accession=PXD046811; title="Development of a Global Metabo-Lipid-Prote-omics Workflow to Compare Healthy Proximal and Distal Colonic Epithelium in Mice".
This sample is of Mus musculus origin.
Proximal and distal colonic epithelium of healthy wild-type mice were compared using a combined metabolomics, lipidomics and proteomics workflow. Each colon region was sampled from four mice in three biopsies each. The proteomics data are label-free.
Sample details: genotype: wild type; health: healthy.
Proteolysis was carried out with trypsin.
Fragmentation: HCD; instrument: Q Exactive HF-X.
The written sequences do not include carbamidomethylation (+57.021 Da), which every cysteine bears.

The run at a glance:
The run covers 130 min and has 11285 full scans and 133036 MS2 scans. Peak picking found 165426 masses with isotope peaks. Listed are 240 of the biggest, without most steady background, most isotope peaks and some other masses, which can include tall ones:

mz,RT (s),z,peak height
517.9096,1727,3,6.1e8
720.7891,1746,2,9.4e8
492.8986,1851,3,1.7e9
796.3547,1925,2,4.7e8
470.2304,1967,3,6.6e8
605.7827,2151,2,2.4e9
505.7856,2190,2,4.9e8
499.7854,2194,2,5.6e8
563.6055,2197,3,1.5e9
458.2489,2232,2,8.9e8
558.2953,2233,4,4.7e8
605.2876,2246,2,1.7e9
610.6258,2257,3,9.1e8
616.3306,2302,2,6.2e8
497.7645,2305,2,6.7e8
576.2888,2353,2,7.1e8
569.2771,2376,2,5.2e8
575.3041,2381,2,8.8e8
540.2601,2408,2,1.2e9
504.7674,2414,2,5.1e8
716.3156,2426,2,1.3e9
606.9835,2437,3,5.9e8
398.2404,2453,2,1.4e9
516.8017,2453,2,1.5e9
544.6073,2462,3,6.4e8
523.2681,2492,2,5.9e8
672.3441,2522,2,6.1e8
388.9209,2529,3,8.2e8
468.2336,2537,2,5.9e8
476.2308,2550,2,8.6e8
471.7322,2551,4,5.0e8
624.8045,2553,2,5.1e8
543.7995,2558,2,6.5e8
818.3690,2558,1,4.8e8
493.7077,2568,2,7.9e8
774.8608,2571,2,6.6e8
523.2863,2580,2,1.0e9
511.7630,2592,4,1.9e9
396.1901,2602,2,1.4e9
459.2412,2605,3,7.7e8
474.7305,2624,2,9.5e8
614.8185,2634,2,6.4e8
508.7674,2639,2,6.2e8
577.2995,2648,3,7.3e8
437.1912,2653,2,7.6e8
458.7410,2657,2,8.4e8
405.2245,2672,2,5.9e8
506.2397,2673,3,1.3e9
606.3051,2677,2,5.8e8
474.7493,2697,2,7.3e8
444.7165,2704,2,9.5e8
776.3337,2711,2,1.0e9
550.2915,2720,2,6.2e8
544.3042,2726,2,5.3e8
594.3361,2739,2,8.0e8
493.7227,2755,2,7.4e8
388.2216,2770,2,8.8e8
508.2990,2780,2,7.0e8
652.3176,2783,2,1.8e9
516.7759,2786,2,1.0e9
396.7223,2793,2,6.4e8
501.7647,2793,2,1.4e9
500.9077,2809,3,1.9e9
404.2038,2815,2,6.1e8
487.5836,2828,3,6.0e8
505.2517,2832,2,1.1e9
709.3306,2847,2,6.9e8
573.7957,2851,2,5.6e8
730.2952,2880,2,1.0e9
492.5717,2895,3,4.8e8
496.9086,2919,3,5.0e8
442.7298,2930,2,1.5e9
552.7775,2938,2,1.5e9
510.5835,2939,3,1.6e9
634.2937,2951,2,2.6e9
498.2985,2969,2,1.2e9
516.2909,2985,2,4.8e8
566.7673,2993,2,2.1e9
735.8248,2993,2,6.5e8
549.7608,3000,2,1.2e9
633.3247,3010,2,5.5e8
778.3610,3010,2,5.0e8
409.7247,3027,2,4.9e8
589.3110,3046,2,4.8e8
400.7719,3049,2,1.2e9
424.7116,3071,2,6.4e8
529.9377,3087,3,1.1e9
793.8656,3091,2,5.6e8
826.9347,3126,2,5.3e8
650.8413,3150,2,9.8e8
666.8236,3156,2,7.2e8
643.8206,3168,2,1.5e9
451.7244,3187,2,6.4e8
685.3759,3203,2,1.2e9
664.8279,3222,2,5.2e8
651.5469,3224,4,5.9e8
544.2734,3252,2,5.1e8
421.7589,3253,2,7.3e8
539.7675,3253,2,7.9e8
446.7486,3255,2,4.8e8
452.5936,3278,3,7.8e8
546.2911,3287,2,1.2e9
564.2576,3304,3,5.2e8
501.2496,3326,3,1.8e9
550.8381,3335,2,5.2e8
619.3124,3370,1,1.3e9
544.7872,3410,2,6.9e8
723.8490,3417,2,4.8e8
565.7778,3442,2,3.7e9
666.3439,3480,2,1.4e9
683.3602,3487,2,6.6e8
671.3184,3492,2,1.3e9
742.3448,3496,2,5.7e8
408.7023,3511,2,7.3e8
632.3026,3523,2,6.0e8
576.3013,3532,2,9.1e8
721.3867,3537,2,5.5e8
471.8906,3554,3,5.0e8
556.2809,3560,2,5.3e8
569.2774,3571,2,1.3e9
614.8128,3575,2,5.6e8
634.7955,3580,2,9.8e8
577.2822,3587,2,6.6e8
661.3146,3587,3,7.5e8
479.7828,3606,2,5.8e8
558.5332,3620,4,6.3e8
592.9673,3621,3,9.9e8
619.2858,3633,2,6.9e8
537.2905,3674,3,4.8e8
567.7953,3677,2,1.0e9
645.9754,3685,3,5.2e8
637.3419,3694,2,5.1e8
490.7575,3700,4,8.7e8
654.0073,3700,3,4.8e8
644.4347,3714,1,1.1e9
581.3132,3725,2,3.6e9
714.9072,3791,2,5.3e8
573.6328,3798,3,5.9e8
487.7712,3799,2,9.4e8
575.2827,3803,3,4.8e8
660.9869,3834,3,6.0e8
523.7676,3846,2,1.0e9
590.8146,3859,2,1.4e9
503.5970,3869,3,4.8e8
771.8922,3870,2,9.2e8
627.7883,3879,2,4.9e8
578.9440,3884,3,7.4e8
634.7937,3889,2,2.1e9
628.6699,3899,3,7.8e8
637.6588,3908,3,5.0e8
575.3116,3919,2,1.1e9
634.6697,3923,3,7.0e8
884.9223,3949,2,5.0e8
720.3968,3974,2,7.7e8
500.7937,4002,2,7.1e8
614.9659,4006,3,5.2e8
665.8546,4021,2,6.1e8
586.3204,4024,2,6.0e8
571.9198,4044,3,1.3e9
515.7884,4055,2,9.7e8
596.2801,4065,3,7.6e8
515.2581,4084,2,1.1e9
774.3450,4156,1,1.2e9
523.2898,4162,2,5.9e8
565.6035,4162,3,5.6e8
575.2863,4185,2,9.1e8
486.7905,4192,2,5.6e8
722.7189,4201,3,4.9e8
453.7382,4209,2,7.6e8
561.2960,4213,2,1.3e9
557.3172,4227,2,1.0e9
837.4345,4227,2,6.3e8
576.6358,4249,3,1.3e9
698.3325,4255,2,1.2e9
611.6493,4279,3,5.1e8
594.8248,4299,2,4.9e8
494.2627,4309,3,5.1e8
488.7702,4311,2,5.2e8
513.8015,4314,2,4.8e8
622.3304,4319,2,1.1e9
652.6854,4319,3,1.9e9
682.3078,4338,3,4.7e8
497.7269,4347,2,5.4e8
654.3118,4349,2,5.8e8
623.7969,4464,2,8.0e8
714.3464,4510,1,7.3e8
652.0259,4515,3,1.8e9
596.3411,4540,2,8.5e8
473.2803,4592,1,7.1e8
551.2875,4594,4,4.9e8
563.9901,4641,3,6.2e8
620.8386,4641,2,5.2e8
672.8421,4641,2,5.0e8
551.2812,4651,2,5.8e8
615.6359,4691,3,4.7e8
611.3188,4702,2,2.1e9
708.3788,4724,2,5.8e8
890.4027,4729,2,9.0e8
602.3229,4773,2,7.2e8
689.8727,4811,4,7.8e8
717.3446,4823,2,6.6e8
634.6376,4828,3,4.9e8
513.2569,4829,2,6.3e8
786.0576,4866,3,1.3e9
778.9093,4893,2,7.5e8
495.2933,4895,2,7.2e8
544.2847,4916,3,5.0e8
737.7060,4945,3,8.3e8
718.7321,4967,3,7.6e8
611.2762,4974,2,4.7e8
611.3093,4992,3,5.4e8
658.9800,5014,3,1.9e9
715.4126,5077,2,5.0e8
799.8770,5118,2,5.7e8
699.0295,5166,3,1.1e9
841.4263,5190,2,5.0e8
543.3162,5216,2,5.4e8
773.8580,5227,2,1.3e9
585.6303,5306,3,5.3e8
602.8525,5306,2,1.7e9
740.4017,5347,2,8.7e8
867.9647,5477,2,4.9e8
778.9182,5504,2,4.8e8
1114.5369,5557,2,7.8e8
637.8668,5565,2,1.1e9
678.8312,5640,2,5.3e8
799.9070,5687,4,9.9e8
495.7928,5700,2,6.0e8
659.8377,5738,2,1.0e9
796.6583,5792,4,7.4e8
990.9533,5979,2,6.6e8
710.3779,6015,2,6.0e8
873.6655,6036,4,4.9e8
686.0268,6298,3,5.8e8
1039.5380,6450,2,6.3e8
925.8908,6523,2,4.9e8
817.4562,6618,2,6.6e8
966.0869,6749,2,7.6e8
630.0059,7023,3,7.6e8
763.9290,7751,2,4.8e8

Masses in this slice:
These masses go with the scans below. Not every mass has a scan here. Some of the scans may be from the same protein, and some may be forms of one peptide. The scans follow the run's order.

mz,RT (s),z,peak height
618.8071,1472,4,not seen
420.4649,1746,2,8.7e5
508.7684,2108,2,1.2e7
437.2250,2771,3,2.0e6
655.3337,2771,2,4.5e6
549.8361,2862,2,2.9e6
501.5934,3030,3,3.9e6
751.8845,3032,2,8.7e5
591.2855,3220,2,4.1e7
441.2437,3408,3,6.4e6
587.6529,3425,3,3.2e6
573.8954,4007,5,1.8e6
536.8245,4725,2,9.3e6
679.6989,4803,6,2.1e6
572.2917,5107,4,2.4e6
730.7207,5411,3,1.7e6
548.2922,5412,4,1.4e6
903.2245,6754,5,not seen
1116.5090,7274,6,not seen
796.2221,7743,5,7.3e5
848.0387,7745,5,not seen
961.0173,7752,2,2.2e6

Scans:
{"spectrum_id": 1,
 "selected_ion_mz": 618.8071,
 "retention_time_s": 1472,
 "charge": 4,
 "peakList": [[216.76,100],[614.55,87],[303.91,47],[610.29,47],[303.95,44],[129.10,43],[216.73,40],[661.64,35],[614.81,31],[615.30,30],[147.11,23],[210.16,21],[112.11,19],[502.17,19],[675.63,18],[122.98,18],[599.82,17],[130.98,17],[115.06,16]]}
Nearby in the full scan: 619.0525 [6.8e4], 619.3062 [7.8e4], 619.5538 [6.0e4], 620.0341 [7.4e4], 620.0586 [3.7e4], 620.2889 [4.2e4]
Candidate peptides: no peptide assigned

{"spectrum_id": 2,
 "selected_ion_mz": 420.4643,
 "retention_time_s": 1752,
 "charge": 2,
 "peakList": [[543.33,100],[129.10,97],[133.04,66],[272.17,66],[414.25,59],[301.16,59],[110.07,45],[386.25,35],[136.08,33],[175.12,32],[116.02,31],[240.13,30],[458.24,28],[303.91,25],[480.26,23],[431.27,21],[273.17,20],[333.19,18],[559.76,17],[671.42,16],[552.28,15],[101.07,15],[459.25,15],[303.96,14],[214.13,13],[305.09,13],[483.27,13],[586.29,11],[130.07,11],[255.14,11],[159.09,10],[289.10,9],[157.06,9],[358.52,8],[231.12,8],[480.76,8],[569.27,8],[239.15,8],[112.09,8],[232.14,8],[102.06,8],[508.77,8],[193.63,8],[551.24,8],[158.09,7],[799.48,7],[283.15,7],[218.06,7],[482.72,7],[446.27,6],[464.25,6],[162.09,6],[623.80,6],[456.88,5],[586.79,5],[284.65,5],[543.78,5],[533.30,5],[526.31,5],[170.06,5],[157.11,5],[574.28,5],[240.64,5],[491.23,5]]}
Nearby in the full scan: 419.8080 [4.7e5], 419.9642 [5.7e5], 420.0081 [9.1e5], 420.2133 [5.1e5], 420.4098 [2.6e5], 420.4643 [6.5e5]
Candidate peptides: unknown

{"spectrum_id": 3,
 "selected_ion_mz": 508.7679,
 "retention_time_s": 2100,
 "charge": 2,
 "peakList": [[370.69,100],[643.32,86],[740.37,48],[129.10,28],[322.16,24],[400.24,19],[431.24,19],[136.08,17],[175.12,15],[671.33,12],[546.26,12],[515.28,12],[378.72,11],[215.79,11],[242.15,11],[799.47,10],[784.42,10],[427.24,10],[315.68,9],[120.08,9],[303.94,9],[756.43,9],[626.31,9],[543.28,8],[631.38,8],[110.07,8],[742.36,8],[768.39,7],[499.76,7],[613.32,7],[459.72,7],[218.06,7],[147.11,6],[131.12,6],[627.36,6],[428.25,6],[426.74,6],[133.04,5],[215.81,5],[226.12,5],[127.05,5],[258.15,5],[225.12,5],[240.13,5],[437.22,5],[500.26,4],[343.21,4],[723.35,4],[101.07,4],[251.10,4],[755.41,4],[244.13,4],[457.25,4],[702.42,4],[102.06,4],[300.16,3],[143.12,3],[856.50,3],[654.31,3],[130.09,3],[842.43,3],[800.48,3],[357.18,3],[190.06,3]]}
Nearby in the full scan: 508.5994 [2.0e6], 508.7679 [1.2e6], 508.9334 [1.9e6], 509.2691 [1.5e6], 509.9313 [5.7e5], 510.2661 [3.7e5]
Candidate peptides: {"CGPASVQAVK": 0.90}
Source protein: Coagulation factor XIII A chain (F13a1, Q8BH61)
Fragment matches: imm Q at 101.07 | y1-H2O at 129.10 | y1-NH3 at 130.09 | a1 at 133.04 | y1 at 147.11 | a2 at 190.06 | b2 at 218.06 | y8++ at 400.24 | y4-NH3 at 428.25 | prec-H2O++ at 499.76 | prec-NH3++ at 500.26 | y6 at 631.38 | y7 at 702.42 | y8 at 799.47 | y9 at 856.50

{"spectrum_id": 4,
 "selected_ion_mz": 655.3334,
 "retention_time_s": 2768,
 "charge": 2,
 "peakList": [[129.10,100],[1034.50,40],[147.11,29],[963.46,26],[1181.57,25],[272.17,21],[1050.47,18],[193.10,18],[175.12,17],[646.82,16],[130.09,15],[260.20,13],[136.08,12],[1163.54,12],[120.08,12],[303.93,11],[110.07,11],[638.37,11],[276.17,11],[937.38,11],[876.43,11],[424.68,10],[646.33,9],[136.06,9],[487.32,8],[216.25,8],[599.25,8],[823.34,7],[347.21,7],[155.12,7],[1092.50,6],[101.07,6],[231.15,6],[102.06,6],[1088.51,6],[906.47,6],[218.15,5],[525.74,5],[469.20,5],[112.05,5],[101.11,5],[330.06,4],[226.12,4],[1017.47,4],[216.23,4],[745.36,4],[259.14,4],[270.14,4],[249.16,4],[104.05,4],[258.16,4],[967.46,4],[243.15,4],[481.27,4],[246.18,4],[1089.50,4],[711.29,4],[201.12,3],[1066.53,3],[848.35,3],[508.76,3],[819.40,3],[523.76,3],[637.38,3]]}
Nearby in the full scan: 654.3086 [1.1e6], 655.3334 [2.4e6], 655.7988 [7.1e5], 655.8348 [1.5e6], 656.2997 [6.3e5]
Candidate peptides: {"KFASGGCDNLIK": 0.99}
Source protein: Protein SEC13 homolog (Sec13, Q9D1M0)
Fragment matches: a1 at 101.11 | imm F at 120.08 | y1-H2O at 129.10 | y1-NH3 at 130.09 | y1 at 147.11 | b2-H2O at 258.16 | b2-NH3 at 259.14 | y2 at 260.20 | b2 at 276.17 | b3 at 347.21 | b9++ at 469.20 | y4 at 487.32 | b10++ at 525.74 | prec-H2O++ at 646.33 | prec-NH3++ at 646.82 | y6-NH3 at 745.36 | y7 at 819.40 | b8 at 823.34 | y8 at 876.43 | b9 at 937.38 | y9 at 963.46 | y10-NH3 at 1017.47 | y10 at 1034.50 | b10 at 1050.47 | b11 at 1163.54 | y11 at 1181.57

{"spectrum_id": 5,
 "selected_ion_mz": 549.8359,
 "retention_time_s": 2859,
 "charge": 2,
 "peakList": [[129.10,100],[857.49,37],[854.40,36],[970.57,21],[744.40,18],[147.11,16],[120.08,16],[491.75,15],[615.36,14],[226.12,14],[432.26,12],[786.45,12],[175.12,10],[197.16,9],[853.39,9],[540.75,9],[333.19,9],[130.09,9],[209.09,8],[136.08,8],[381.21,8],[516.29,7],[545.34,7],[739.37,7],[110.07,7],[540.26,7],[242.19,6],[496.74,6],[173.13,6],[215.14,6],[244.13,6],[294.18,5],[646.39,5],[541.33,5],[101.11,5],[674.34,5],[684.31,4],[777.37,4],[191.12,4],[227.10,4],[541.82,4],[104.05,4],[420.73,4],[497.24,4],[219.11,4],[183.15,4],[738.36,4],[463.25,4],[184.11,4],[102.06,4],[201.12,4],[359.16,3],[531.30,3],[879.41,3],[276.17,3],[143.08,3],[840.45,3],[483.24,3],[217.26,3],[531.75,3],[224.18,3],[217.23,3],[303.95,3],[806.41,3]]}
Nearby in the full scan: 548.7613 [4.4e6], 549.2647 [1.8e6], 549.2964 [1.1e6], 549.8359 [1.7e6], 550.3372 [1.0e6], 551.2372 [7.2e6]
Candidate peptides: {"KLLEVVNQR": 0.99}
Source protein: [F-actin]-monooxygenase MICAL1 (Mical1, Q8VDP3)
Fragment matches: a1 at 101.11 | imm E at 102.06 | y1 at 175.12 | b2-H2O at 224.18 | b2 at 242.19 | y7-NH3++ at 420.73 | y4 at 516.29 | y5 at 615.36 | y6 at 744.40 | y7-NH3 at 840.45 | y7 at 857.49 | y8 at 970.57
Likely interfering peptide: ATADDELSFK (2+), giving y1 at 147.11 | b3 at 244.13 | y2 at 294.18 | b4 at 359.16 | y3 at 381.21 | y7 at 853.39

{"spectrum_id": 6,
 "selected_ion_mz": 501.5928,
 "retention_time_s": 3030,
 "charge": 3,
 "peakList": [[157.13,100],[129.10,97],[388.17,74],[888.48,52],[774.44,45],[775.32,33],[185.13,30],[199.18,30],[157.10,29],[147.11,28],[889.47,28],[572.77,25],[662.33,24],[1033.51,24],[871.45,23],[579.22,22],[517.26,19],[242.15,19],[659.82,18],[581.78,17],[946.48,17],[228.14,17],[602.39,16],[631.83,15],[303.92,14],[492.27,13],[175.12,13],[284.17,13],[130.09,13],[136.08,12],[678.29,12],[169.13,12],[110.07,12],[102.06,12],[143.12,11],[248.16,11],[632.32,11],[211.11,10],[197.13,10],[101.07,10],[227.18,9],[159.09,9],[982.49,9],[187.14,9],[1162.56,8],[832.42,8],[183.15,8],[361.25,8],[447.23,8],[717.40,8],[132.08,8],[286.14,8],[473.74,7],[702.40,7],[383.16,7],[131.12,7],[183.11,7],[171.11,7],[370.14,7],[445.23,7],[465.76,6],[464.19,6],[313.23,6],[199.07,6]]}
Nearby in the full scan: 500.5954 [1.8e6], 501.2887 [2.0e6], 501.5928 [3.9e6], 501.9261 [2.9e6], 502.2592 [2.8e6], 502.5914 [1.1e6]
Candidate peptides: {"ALGVESGGGLSQYHK": 0.99}
Source protein: [F-actin]-monooxygenase MICAL1 (Mical1, Q8VDP3)
Fragment matches: imm Q at 101.07 | imm E at 102.06 | imm H at 110.07 | y1-H2O at 129.10 | y1-NH3 at 130.09 | imm Y at 136.08 | y1 at 147.11 | a2 at 157.13 | b2 at 185.13 | GGL internal at 228.14 | b3 at 242.15 | y2 at 284.17 | GVE internal at 286.14 | y8++ at 445.23 | y3 at 447.23 | y9++ at 473.74 | y10++ at 517.26 | y11-H2O++ at 572.77 | y11++ at 581.78 | y13++ at 659.82 | y5 at 662.33 | y8-H2O at 871.45 | y9 at 946.48 | y10 at 1033.51 | y11 at 1162.56

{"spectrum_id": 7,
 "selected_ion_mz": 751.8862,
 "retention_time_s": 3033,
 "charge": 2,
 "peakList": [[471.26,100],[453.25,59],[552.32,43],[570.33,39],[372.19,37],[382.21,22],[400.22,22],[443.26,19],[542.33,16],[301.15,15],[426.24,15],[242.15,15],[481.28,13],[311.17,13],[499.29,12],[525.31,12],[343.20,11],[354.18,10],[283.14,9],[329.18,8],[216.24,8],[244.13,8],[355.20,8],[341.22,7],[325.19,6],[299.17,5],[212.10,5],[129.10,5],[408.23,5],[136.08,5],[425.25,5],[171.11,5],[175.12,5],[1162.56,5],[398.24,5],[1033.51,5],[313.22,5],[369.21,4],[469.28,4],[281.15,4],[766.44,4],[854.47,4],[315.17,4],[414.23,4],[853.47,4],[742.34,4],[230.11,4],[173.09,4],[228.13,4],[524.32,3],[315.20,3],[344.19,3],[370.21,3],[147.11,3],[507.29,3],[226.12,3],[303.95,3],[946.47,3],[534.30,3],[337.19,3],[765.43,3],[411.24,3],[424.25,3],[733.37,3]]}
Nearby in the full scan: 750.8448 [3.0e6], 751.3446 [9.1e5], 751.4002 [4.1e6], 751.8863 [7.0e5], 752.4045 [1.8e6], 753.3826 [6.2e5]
Same neutral mass as scan 6, at another charge and at about the same time. Shared peaks include scan 6's b3, y1, y9, y10 and y11.
Candidate peptides: {"ALGVESGGGLSQYHK": 0.90}
Source protein: [F-actin]-monooxygenase MICAL1 (Mical1, Q8VDP3)
Fragment matches: y1-H2O at 129.10 | imm Y at 136.08 | y1 at 147.11 | b3 at 242.15 | a4 at 313.22 | b4 at 341.22 | y9 at 946.47 | y10 at 1033.51 | y11 at 1162.56

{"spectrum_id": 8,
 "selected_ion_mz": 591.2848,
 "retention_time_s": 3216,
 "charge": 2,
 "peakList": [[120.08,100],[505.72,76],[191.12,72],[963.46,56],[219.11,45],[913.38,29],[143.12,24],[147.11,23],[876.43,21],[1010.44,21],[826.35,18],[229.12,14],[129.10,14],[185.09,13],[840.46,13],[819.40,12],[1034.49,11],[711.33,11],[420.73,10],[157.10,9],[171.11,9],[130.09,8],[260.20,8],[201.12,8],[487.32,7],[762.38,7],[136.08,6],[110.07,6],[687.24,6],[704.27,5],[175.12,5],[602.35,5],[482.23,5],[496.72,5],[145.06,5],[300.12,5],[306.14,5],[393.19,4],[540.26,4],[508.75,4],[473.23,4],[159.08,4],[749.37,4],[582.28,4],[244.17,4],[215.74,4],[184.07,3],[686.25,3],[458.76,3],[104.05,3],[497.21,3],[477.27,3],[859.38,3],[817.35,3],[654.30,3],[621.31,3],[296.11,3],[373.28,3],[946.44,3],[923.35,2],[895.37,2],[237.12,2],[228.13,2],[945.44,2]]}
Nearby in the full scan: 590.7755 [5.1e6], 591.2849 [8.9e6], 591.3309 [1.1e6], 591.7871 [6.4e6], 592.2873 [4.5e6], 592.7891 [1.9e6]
Relative to scan 4, this peptide measures about 128.10 Da lighter. Shared peaks include that scan's y1, y2, y4, y7, y8, y9 and y10. Shifted by that mass: that scan's b3 to 219.11 (b2 here).
Candidate peptides: {"FASGGCDNLIK": 0.99}
Source protein: Protein SEC13 homolog (Sec13, Q9D1M0)
Fragment matches: imm F at 120.08 | y1-H2O at 129.10 | y1-NH3 at 130.09 | SG internal at 145.06 | y1 at 147.11 | AS internal at 159.08 | a2 at 191.12 | b2 at 219.11 | NL internal at 228.13 | y2 at 260.20 | b3 at 306.14 | y3 at 373.28 | y9-H2O++ at 473.23 | y9++ at 482.23 | y4 at 487.32 | y10-H2O++ at 508.75 | prec-H2O++ at 582.28 | y5 at 602.35 | y6 at 762.38 | y7 at 819.40 | y8 at 876.43 | y9-H2O at 945.44 | y9-H2O M+1 at 946.44 | y9 at 963.46 | y10 at 1034.49
Likely interfering peptide: AVPSDGNFSMR (2+), giving b2 at 171.11 | y1 at 175.12 | y3 at 393.19 | y4 at 540.26 | y5 at 654.30 | y6 at 711.33 | y7 at 826.35 | y8 at 913.38 | y9 at 1010.44

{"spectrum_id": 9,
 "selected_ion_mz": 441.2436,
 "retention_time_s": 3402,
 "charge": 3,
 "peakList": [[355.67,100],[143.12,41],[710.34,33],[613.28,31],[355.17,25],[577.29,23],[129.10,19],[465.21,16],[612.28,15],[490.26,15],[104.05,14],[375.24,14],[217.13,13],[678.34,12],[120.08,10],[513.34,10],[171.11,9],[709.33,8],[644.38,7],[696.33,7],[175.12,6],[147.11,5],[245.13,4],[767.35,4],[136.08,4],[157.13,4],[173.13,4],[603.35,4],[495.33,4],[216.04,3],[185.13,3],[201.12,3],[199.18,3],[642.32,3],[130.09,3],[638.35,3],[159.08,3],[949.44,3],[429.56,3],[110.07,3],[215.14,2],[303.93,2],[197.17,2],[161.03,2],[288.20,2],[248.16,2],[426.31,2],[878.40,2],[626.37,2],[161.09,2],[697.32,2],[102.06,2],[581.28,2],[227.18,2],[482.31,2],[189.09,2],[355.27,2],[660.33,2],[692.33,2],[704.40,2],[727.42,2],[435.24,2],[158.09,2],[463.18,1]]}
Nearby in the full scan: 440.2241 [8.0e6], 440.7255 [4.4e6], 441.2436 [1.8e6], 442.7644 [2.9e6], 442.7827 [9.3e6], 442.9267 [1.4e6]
Candidate peptides: {"KLIASMTSDSLR": 0.99}
Source protein: Coagulation factor XIII A chain (F13a1, Q8BH61)
Fragment matches: imm M at 104.05 | y1-NH3 at 158.09 | y1 at 175.12 | y2 at 288.20 | b3 at 355.27 | y3 at 375.24 | b4 at 426.31 | prec-H2O+++ at 435.24 | y4 at 490.26 | b5-H2O at 495.33 | b5 at 513.34 | y5 at 577.29 | b6-H2O at 626.37 | b6 at 644.38 | y6-H2O at 660.33 | y6 at 678.34 | b7-H2O at 727.42 | y8-H2O at 878.40 | y9-H2O at 949.44

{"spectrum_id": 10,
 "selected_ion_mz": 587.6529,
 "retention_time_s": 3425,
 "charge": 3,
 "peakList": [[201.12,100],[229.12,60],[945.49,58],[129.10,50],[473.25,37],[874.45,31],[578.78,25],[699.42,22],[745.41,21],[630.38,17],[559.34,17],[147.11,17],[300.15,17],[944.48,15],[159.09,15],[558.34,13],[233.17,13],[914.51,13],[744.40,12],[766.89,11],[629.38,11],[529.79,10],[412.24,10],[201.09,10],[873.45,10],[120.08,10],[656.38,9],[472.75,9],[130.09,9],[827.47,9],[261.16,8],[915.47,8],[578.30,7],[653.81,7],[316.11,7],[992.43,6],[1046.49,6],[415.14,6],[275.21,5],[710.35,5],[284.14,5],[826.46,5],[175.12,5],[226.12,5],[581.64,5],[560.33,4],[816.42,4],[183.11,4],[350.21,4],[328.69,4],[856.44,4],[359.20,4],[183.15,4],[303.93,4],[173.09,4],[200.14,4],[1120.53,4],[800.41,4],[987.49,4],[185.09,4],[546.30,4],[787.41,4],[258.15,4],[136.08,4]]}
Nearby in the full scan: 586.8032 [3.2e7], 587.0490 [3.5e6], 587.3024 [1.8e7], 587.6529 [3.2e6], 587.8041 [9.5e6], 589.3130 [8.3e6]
Candidate peptides: {"KVIIWKEENGTWEK at M+1": 0.90}
Source protein: Protein SEC13 homolog (Sec13, Q9D1M0)
Fragment matches: y1-H2O at 129.10 | y1-NH3 at 130.09 | y1 at 147.11 | imm W at 159.09 | y2-H2O at 258.15 | prec-NH3+++ at 581.64 | y10++ at 653.81 | y11++ at 710.35 | y12++ at 766.89 | y13++ at 816.42 | y8 at 992.43 | y9 at 1120.53

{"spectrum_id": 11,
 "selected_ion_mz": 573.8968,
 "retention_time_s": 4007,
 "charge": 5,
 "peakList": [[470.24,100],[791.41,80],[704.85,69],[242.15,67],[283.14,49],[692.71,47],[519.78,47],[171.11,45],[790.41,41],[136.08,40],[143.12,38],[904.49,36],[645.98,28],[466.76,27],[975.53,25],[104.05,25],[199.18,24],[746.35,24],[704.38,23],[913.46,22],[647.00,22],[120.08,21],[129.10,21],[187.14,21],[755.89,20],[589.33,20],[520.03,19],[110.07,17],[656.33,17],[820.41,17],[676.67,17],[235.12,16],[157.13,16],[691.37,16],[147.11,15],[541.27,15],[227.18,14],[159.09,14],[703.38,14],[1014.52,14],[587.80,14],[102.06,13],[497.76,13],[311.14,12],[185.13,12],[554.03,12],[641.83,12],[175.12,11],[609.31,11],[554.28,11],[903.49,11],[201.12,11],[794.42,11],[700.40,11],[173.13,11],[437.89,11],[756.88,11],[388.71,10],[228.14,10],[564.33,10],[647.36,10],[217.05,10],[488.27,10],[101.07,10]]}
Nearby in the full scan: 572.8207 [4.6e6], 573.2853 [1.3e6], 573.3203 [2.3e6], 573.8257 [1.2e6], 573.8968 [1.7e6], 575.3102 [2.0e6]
Candidate peptides: {"EIRPNTTVQWEEVCRPWVSGHRK at M+1": 0.90}
Source protein: Coagulation factor XIII A chain (F13a1, Q8BH61)
Fragment matches: imm Q at 101.07 | a1 at 102.06 | imm H at 110.07 | y1-H2O at 129.10 | y1 at 147.11 | imm W at 159.09 | y14+++ at 609.31 | y10++ at 641.83 | y11++ at 691.37 | y12++ at 755.89 | y19+++ at 790.41 | b7-H2O at 794.42 | y13++ at 820.41 | y14++ at 913.46

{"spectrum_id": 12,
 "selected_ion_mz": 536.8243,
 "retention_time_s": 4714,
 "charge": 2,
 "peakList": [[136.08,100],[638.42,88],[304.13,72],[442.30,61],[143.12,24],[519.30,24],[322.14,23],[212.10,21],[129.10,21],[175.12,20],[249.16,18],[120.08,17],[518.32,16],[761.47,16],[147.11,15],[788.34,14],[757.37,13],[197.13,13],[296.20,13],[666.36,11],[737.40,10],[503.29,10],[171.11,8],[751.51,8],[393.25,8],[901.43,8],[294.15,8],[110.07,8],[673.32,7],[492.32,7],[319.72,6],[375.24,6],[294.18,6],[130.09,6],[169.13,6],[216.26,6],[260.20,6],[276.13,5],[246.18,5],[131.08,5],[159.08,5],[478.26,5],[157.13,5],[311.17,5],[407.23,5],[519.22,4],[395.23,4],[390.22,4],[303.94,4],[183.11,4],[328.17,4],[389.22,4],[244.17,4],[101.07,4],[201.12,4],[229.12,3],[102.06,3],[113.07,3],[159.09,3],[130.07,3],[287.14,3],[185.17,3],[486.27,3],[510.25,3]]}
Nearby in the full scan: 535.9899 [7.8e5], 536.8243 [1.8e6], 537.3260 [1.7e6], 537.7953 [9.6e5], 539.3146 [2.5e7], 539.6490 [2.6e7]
Candidate peptides: {"GTYIPVPVVK": 0.99}
Source protein: Coagulation factor XIII A chain (F13a1, Q8BH61)
Fragment matches: y1-H2O at 129.10 | y1-NH3 at 130.09 | a2 at 131.08 | imm Y at 136.08 | y1 at 147.11 | b2 at 159.08 | PV-CO internal at 169.13 | PV internal at 197.13 | y2 at 246.18 | a3 at 294.15 | PVP internal at 294.18 | VPV internal at 296.20 | b3-H2O at 304.13 | y6++ at 319.72 | b3 at 322.14 | PVPV internal at 393.25 | y4 at 442.30 | PVPVV internal at 492.32 | y6 at 638.42 | y7 at 751.51
Likely interfering peptide: KLEAAEDIAYQLSR (3+), giving y1 at 175.12 | y3 at 375.24 | y4 at 503.29 | y5 at 666.36 | y6 at 737.40 | b7 at 757.37

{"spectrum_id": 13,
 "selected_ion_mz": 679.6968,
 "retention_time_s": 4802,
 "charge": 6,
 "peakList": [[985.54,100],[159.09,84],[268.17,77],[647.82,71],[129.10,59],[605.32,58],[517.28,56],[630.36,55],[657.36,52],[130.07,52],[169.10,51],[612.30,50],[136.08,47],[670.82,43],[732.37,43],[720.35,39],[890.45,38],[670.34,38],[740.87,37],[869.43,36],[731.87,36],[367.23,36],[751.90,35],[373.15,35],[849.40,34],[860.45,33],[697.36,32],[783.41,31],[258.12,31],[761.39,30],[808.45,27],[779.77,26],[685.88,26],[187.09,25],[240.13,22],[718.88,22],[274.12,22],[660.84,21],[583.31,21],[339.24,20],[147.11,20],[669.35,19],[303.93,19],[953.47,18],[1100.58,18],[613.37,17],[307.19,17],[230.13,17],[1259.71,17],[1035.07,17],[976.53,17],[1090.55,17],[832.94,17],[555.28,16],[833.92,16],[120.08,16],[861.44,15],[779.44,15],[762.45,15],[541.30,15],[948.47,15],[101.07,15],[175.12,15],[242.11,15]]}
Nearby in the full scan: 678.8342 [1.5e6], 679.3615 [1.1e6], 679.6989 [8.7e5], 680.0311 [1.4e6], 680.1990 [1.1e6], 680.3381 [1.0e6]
Candidate peptides: {"KINNAHTIGCNAVSWAPAVVPGSLIDQPSGQKPNYIKK": 0.90}
Source protein: Protein SEC13 homolog (Sec13, Q9D1M0)
Fragment matches: imm Q at 101.07 | y1-H2O at 129.10 | imm Y at 136.08 | y1 at 147.11 | imm W at 159.09 | AP internal at 169.10 | WA-CO internal at 230.13 | APA internal at 240.13 | PGS internal at 242.11 | WA internal at 258.12 | PAV internal at 268.17 | SW internal at 274.12 | PAVV internal at 367.23 | b10++ at 555.28 | PGSLID internal at 583.31 | b11++ at 612.30 | y11++ at 630.36 | b12++ at 647.82 | y18+++ at 657.36 | y12-NH3++ at 685.88 | b13++ at 697.36 | b14-H2O++ at 731.87 | b14-H2O++ M+1 at 732.37 | b14++ at 740.87 | y13++ at 751.90 | y6 at 762.45 | y22+++ at 779.44 | y22+++ M+1 at 779.77 | y14++ at 808.45 | b15++ at 833.92 | b16++ at 869.43 | b18++ at 953.47 | y18-H2O++ at 976.53 | y18++ at 985.54 | y19++ at 1035.07 | y11 at 1259.71

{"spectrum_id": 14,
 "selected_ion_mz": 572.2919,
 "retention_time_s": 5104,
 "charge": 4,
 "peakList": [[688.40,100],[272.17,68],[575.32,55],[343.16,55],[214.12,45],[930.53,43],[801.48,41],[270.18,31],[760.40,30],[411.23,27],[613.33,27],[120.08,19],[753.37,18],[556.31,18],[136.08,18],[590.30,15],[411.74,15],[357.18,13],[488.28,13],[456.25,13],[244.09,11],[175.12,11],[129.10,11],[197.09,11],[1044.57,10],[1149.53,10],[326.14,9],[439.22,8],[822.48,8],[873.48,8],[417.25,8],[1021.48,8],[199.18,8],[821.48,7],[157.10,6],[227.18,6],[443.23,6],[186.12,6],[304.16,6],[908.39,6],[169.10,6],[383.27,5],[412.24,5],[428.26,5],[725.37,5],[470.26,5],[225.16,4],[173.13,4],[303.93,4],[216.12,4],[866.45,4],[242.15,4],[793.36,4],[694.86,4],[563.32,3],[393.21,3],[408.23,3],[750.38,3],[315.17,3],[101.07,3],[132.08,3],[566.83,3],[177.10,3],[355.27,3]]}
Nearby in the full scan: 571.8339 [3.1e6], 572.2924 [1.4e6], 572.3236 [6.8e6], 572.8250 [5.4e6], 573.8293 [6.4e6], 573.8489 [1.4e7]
Candidate peptides: {"RGQTFYIQIDFNRPYDPR": 0.90}
Source protein: Coagulation factor XIII A chain (F13a1, Q8BH61)
Fragment matches: imm Q at 101.07 | imm F at 120.08 | imm Y at 136.08 | y1 at 175.12 | y2 at 272.17 | b4 at 443.23 | b5 at 590.30 | a6 at 725.37 | b6 at 753.37 | b7 at 866.45
Likely interfering peptide: VNEILSALER (2+), giving b2 at 214.12 | y2 at 304.16 | b3 at 343.16 | y3 at 417.25 | b4 at 456.25 | y4 at 488.28 | y5 at 575.32 | y6 at 688.40 | y7 at 801.48 | y8 at 930.53 | y9 at 1044.57

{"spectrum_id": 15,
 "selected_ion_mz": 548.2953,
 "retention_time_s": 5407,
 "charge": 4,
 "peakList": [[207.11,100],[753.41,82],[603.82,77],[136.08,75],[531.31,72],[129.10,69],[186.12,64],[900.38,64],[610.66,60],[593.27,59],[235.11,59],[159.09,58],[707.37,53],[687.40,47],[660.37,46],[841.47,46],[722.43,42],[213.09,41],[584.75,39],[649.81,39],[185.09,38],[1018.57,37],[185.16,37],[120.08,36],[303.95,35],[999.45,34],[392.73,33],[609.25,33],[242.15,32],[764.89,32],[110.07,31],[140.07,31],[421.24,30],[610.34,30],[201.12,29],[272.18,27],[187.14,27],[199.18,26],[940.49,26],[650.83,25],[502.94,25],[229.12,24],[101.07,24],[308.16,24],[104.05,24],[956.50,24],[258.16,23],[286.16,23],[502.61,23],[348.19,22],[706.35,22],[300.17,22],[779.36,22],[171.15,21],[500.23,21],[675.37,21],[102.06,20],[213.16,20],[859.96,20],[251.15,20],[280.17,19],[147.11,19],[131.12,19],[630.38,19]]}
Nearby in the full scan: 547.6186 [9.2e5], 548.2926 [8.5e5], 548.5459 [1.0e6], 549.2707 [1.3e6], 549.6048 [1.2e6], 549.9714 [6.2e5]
Candidate peptides: {"ETLQNVWIHLDGPGVMRPK": 0.99}
Source protein: Coagulation factor XIII A chain (F13a1, Q8BH61)
Fragment matches: imm Q at 101.07 | a1 at 102.06 | imm M at 104.05 | imm H at 110.07 | y1-H2O at 129.10 | y1 at 147.11 | imm W at 159.09 | b2-H2O at 213.09 | y7++ at 392.73 | y8++ at 421.24 | y13+++ at 502.61 | y13+++ M+1 at 502.94 | y4 at 531.31 | y11++ at 603.82 | y5 at 630.38 | y12++ at 660.37 | y6 at 687.40 | y13++ at 753.41 | y8 at 841.47 | y15++ at 859.96 | y9 at 956.50

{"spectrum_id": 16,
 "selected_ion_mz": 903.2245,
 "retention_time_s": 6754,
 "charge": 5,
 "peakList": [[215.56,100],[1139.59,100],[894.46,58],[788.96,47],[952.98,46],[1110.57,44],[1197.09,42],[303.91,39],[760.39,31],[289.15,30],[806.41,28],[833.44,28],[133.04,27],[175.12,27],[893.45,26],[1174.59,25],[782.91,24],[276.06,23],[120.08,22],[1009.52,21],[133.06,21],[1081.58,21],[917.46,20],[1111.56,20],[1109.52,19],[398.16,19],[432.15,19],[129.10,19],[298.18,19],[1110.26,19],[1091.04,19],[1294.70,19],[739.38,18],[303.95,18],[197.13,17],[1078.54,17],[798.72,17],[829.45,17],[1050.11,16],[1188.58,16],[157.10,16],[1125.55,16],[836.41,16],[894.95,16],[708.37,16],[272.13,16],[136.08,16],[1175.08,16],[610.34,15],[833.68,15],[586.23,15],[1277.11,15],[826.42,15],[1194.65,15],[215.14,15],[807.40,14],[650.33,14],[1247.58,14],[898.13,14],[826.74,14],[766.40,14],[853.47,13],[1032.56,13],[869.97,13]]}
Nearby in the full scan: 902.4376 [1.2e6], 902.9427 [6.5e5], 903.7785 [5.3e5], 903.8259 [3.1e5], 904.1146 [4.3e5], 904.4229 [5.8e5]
Candidate peptides: none found

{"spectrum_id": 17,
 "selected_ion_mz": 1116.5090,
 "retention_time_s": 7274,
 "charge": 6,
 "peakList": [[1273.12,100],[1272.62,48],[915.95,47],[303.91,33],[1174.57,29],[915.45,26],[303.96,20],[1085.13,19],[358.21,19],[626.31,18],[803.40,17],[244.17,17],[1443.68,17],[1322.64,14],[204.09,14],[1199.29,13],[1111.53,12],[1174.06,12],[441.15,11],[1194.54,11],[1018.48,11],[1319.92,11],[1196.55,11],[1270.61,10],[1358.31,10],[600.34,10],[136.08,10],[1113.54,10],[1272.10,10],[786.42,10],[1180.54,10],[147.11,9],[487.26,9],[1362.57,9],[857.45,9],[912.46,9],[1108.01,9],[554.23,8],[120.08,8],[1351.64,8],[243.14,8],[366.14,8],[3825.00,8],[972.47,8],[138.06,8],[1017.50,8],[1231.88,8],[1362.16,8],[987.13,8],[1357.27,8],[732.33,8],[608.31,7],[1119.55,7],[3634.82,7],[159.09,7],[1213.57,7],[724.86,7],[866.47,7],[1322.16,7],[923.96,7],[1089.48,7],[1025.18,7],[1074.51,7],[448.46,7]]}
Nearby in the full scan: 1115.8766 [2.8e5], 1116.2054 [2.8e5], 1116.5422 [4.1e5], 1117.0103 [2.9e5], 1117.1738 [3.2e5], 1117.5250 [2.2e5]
Candidate peptides: unidentified

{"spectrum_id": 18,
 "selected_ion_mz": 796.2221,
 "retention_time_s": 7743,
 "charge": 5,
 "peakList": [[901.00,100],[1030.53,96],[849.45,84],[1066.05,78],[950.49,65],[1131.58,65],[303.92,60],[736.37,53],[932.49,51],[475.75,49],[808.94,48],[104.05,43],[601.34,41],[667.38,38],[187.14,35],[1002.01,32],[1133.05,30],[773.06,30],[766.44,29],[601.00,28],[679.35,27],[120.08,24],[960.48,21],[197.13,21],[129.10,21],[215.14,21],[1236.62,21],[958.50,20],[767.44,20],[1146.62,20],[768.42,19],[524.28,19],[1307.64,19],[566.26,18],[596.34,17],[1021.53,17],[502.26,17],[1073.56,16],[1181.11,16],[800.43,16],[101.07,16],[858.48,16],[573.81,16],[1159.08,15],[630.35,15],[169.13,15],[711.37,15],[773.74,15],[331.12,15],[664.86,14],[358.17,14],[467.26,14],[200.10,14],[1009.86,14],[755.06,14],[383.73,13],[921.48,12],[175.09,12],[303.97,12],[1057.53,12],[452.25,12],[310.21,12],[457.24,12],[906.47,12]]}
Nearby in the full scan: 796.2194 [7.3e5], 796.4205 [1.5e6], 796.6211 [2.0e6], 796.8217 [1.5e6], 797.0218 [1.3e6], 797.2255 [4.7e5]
Candidate peptides: {"VAEHELGITPVLSAQAVMAGSDPLGLIAYLSHFHSAFK": 0.99}
Source protein: [F-actin]-monooxygenase MICAL1 (Mical1, Q8VDP3)
Fragment matches: imm Q at 101.07 | imm M at 104.05 | imm F at 120.08 | y1-H2O at 129.10 | PV-CO internal at 169.13 | IT-CO internal at 187.14 | PV internal at 197.13 | AQ internal at 200.10 | IT internal at 215.14 | PVL internal at 310.21 | AGSD internal at 331.12 | SAQA internal at 358.17 | y4 at 452.25 | b9++ at 475.75 | b10++ at 524.28 | b5 at 566.26 | b11++ at 573.81 | PVLSAQ internal at 596.34 | y16+++ at 601.00 | y16+++ M+1 at 601.34 | b12++ at 630.35 | b13-H2O++ at 664.86 | b6 at 679.35 | b7 at 736.37 | b16-NH3++ at 800.43 | b16++ at 808.94 | b8 at 849.45 | b17++ at 858.48 | y16++ at 901.00 | b9-H2O at 932.49 | b9 at 950.49 | y17++ at 958.50 | y8 at 960.48 | y29+++ at 1009.86 | y19-H2O++ at 1021.53 | y19++ at 1030.53 | y20-NH3++ at 1057.53 | y20++ at 1066.05 | y9 at 1073.56 | y21++ at 1131.58 | b11 at 1146.62 | y22++ at 1181.11 | y10 at 1236.62 | y11 at 1307.64

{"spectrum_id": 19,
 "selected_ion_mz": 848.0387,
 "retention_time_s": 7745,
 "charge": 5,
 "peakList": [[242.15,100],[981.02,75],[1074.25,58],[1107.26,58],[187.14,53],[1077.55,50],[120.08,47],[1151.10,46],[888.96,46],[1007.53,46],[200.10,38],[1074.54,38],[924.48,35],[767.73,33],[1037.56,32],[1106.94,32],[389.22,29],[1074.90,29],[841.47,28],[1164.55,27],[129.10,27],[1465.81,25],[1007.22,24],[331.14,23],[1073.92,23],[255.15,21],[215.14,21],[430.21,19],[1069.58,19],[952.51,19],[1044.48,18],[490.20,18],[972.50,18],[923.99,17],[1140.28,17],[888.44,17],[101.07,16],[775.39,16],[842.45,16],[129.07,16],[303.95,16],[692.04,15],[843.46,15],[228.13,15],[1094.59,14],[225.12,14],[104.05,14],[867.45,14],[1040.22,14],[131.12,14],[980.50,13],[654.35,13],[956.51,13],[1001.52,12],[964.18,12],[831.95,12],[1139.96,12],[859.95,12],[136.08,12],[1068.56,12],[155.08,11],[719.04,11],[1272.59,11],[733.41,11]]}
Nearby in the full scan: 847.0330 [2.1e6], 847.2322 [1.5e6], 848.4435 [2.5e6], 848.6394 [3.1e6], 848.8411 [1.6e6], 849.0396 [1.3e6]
Candidate peptides: no peptide assigned

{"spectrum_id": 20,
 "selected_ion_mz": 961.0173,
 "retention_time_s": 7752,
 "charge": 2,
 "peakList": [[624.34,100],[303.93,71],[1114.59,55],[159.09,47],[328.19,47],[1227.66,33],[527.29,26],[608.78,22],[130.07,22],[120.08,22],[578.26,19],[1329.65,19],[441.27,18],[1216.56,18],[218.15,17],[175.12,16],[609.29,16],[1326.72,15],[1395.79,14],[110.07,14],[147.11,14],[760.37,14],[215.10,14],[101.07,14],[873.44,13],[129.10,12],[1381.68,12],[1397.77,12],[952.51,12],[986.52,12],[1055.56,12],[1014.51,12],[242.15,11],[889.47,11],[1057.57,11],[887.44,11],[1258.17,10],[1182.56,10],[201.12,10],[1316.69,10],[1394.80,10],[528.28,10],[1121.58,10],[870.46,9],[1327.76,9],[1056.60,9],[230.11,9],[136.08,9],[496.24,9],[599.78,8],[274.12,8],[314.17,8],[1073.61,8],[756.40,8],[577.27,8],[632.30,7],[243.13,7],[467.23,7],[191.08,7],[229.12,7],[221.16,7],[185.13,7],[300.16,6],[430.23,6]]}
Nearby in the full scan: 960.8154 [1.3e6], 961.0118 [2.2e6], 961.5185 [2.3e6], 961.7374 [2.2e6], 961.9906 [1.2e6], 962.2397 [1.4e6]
Candidate peptides: {"QTFFAVIGALLQSSGPER": 0.99}
Source protein: Large ribosomal subunit protein mL44 (Mrpl44, Q9CY73)
Fragment matches: a1 at 101.07 | imm F at 120.08 | y1 at 175.12 | b2 at 230.11 | IGA internal at 242.15 | TFFA internal at 467.23 | b5-H2O at 577.27 | b5-NH3 at 578.26 | y6 at 632.30 | y7 at 760.37 | y8 at 873.44 | prec-NH3++ at 952.51 | y9 at 986.52 | y10 at 1057.57 | y11 at 1114.59 | y12 at 1227.66 | y13 at 1326.72 | y14 at 1397.77

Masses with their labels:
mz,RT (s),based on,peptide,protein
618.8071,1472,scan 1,unassigned,-
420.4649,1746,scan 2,unassigned,-
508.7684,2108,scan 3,CGPASVQAVK,F13a1
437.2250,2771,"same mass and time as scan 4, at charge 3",KFASGGCDNLIK,Sec13
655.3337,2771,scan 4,KFASGGCDNLIK,Sec13
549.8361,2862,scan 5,KLLEVVNQR,Mical1
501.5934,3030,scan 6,ALGVESGGGLSQYHK,Mical1
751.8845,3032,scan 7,ALGVESGGGLSQYHK,Mical1
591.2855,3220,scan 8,FASGGCDNLIK,Sec13
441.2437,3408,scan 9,KLIASMTSDSLR,F13a1
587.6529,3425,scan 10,KVIIWKEENGTWEK at M+1,Sec13
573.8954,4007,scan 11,EIRPNTTVQWEEVCRPWVSGHRK at M+1,F13a1
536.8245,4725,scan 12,GTYIPVPVVK,F13a1
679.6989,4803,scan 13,KINNAHTIGCNAVSWAPAVVPGSLIDQPSGQKPNYIKK,Sec13
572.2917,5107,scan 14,RGQTFYIQIDFNRPYDPR,F13a1
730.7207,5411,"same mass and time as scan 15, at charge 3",ETLQNVWIHLDGPGVMRPK,F13a1
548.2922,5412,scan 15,ETLQNVWIHLDGPGVMRPK,F13a1
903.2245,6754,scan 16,unassigned,-
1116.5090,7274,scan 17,unassigned,-
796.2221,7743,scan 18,VAEHELGITPVLSAQAVMAGSDPLGLIAYLSHFHSAFK,Mical1
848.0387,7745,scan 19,unassigned,-
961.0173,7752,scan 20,QTFFAVIGALLQSSGPER,Mrpl44

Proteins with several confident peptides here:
- Scans 3, 9, 11, 12, 14 and 15: 6 peptides of Coagulation factor XIII A chain (F13a1, Q8BH61). These scans cover residues 79-96, 115-124, 410-419, 659-677 and 683-716 of its 732 residues.
- Scans 4, 8, 10 and 13: 4 peptides of Protein SEC13 homolog (Sec13, Q9D1M0). These scans cover residues 82-95 and 144-192 of its 322 residues.
- Scans 5, 6, 7 and 18: 3 peptides of [F-actin]-monooxygenase MICAL1 (Mical1, Q8VDP3). These scans cover residues 36-50, 574-611 and 1023-1031 of its 1048 residues.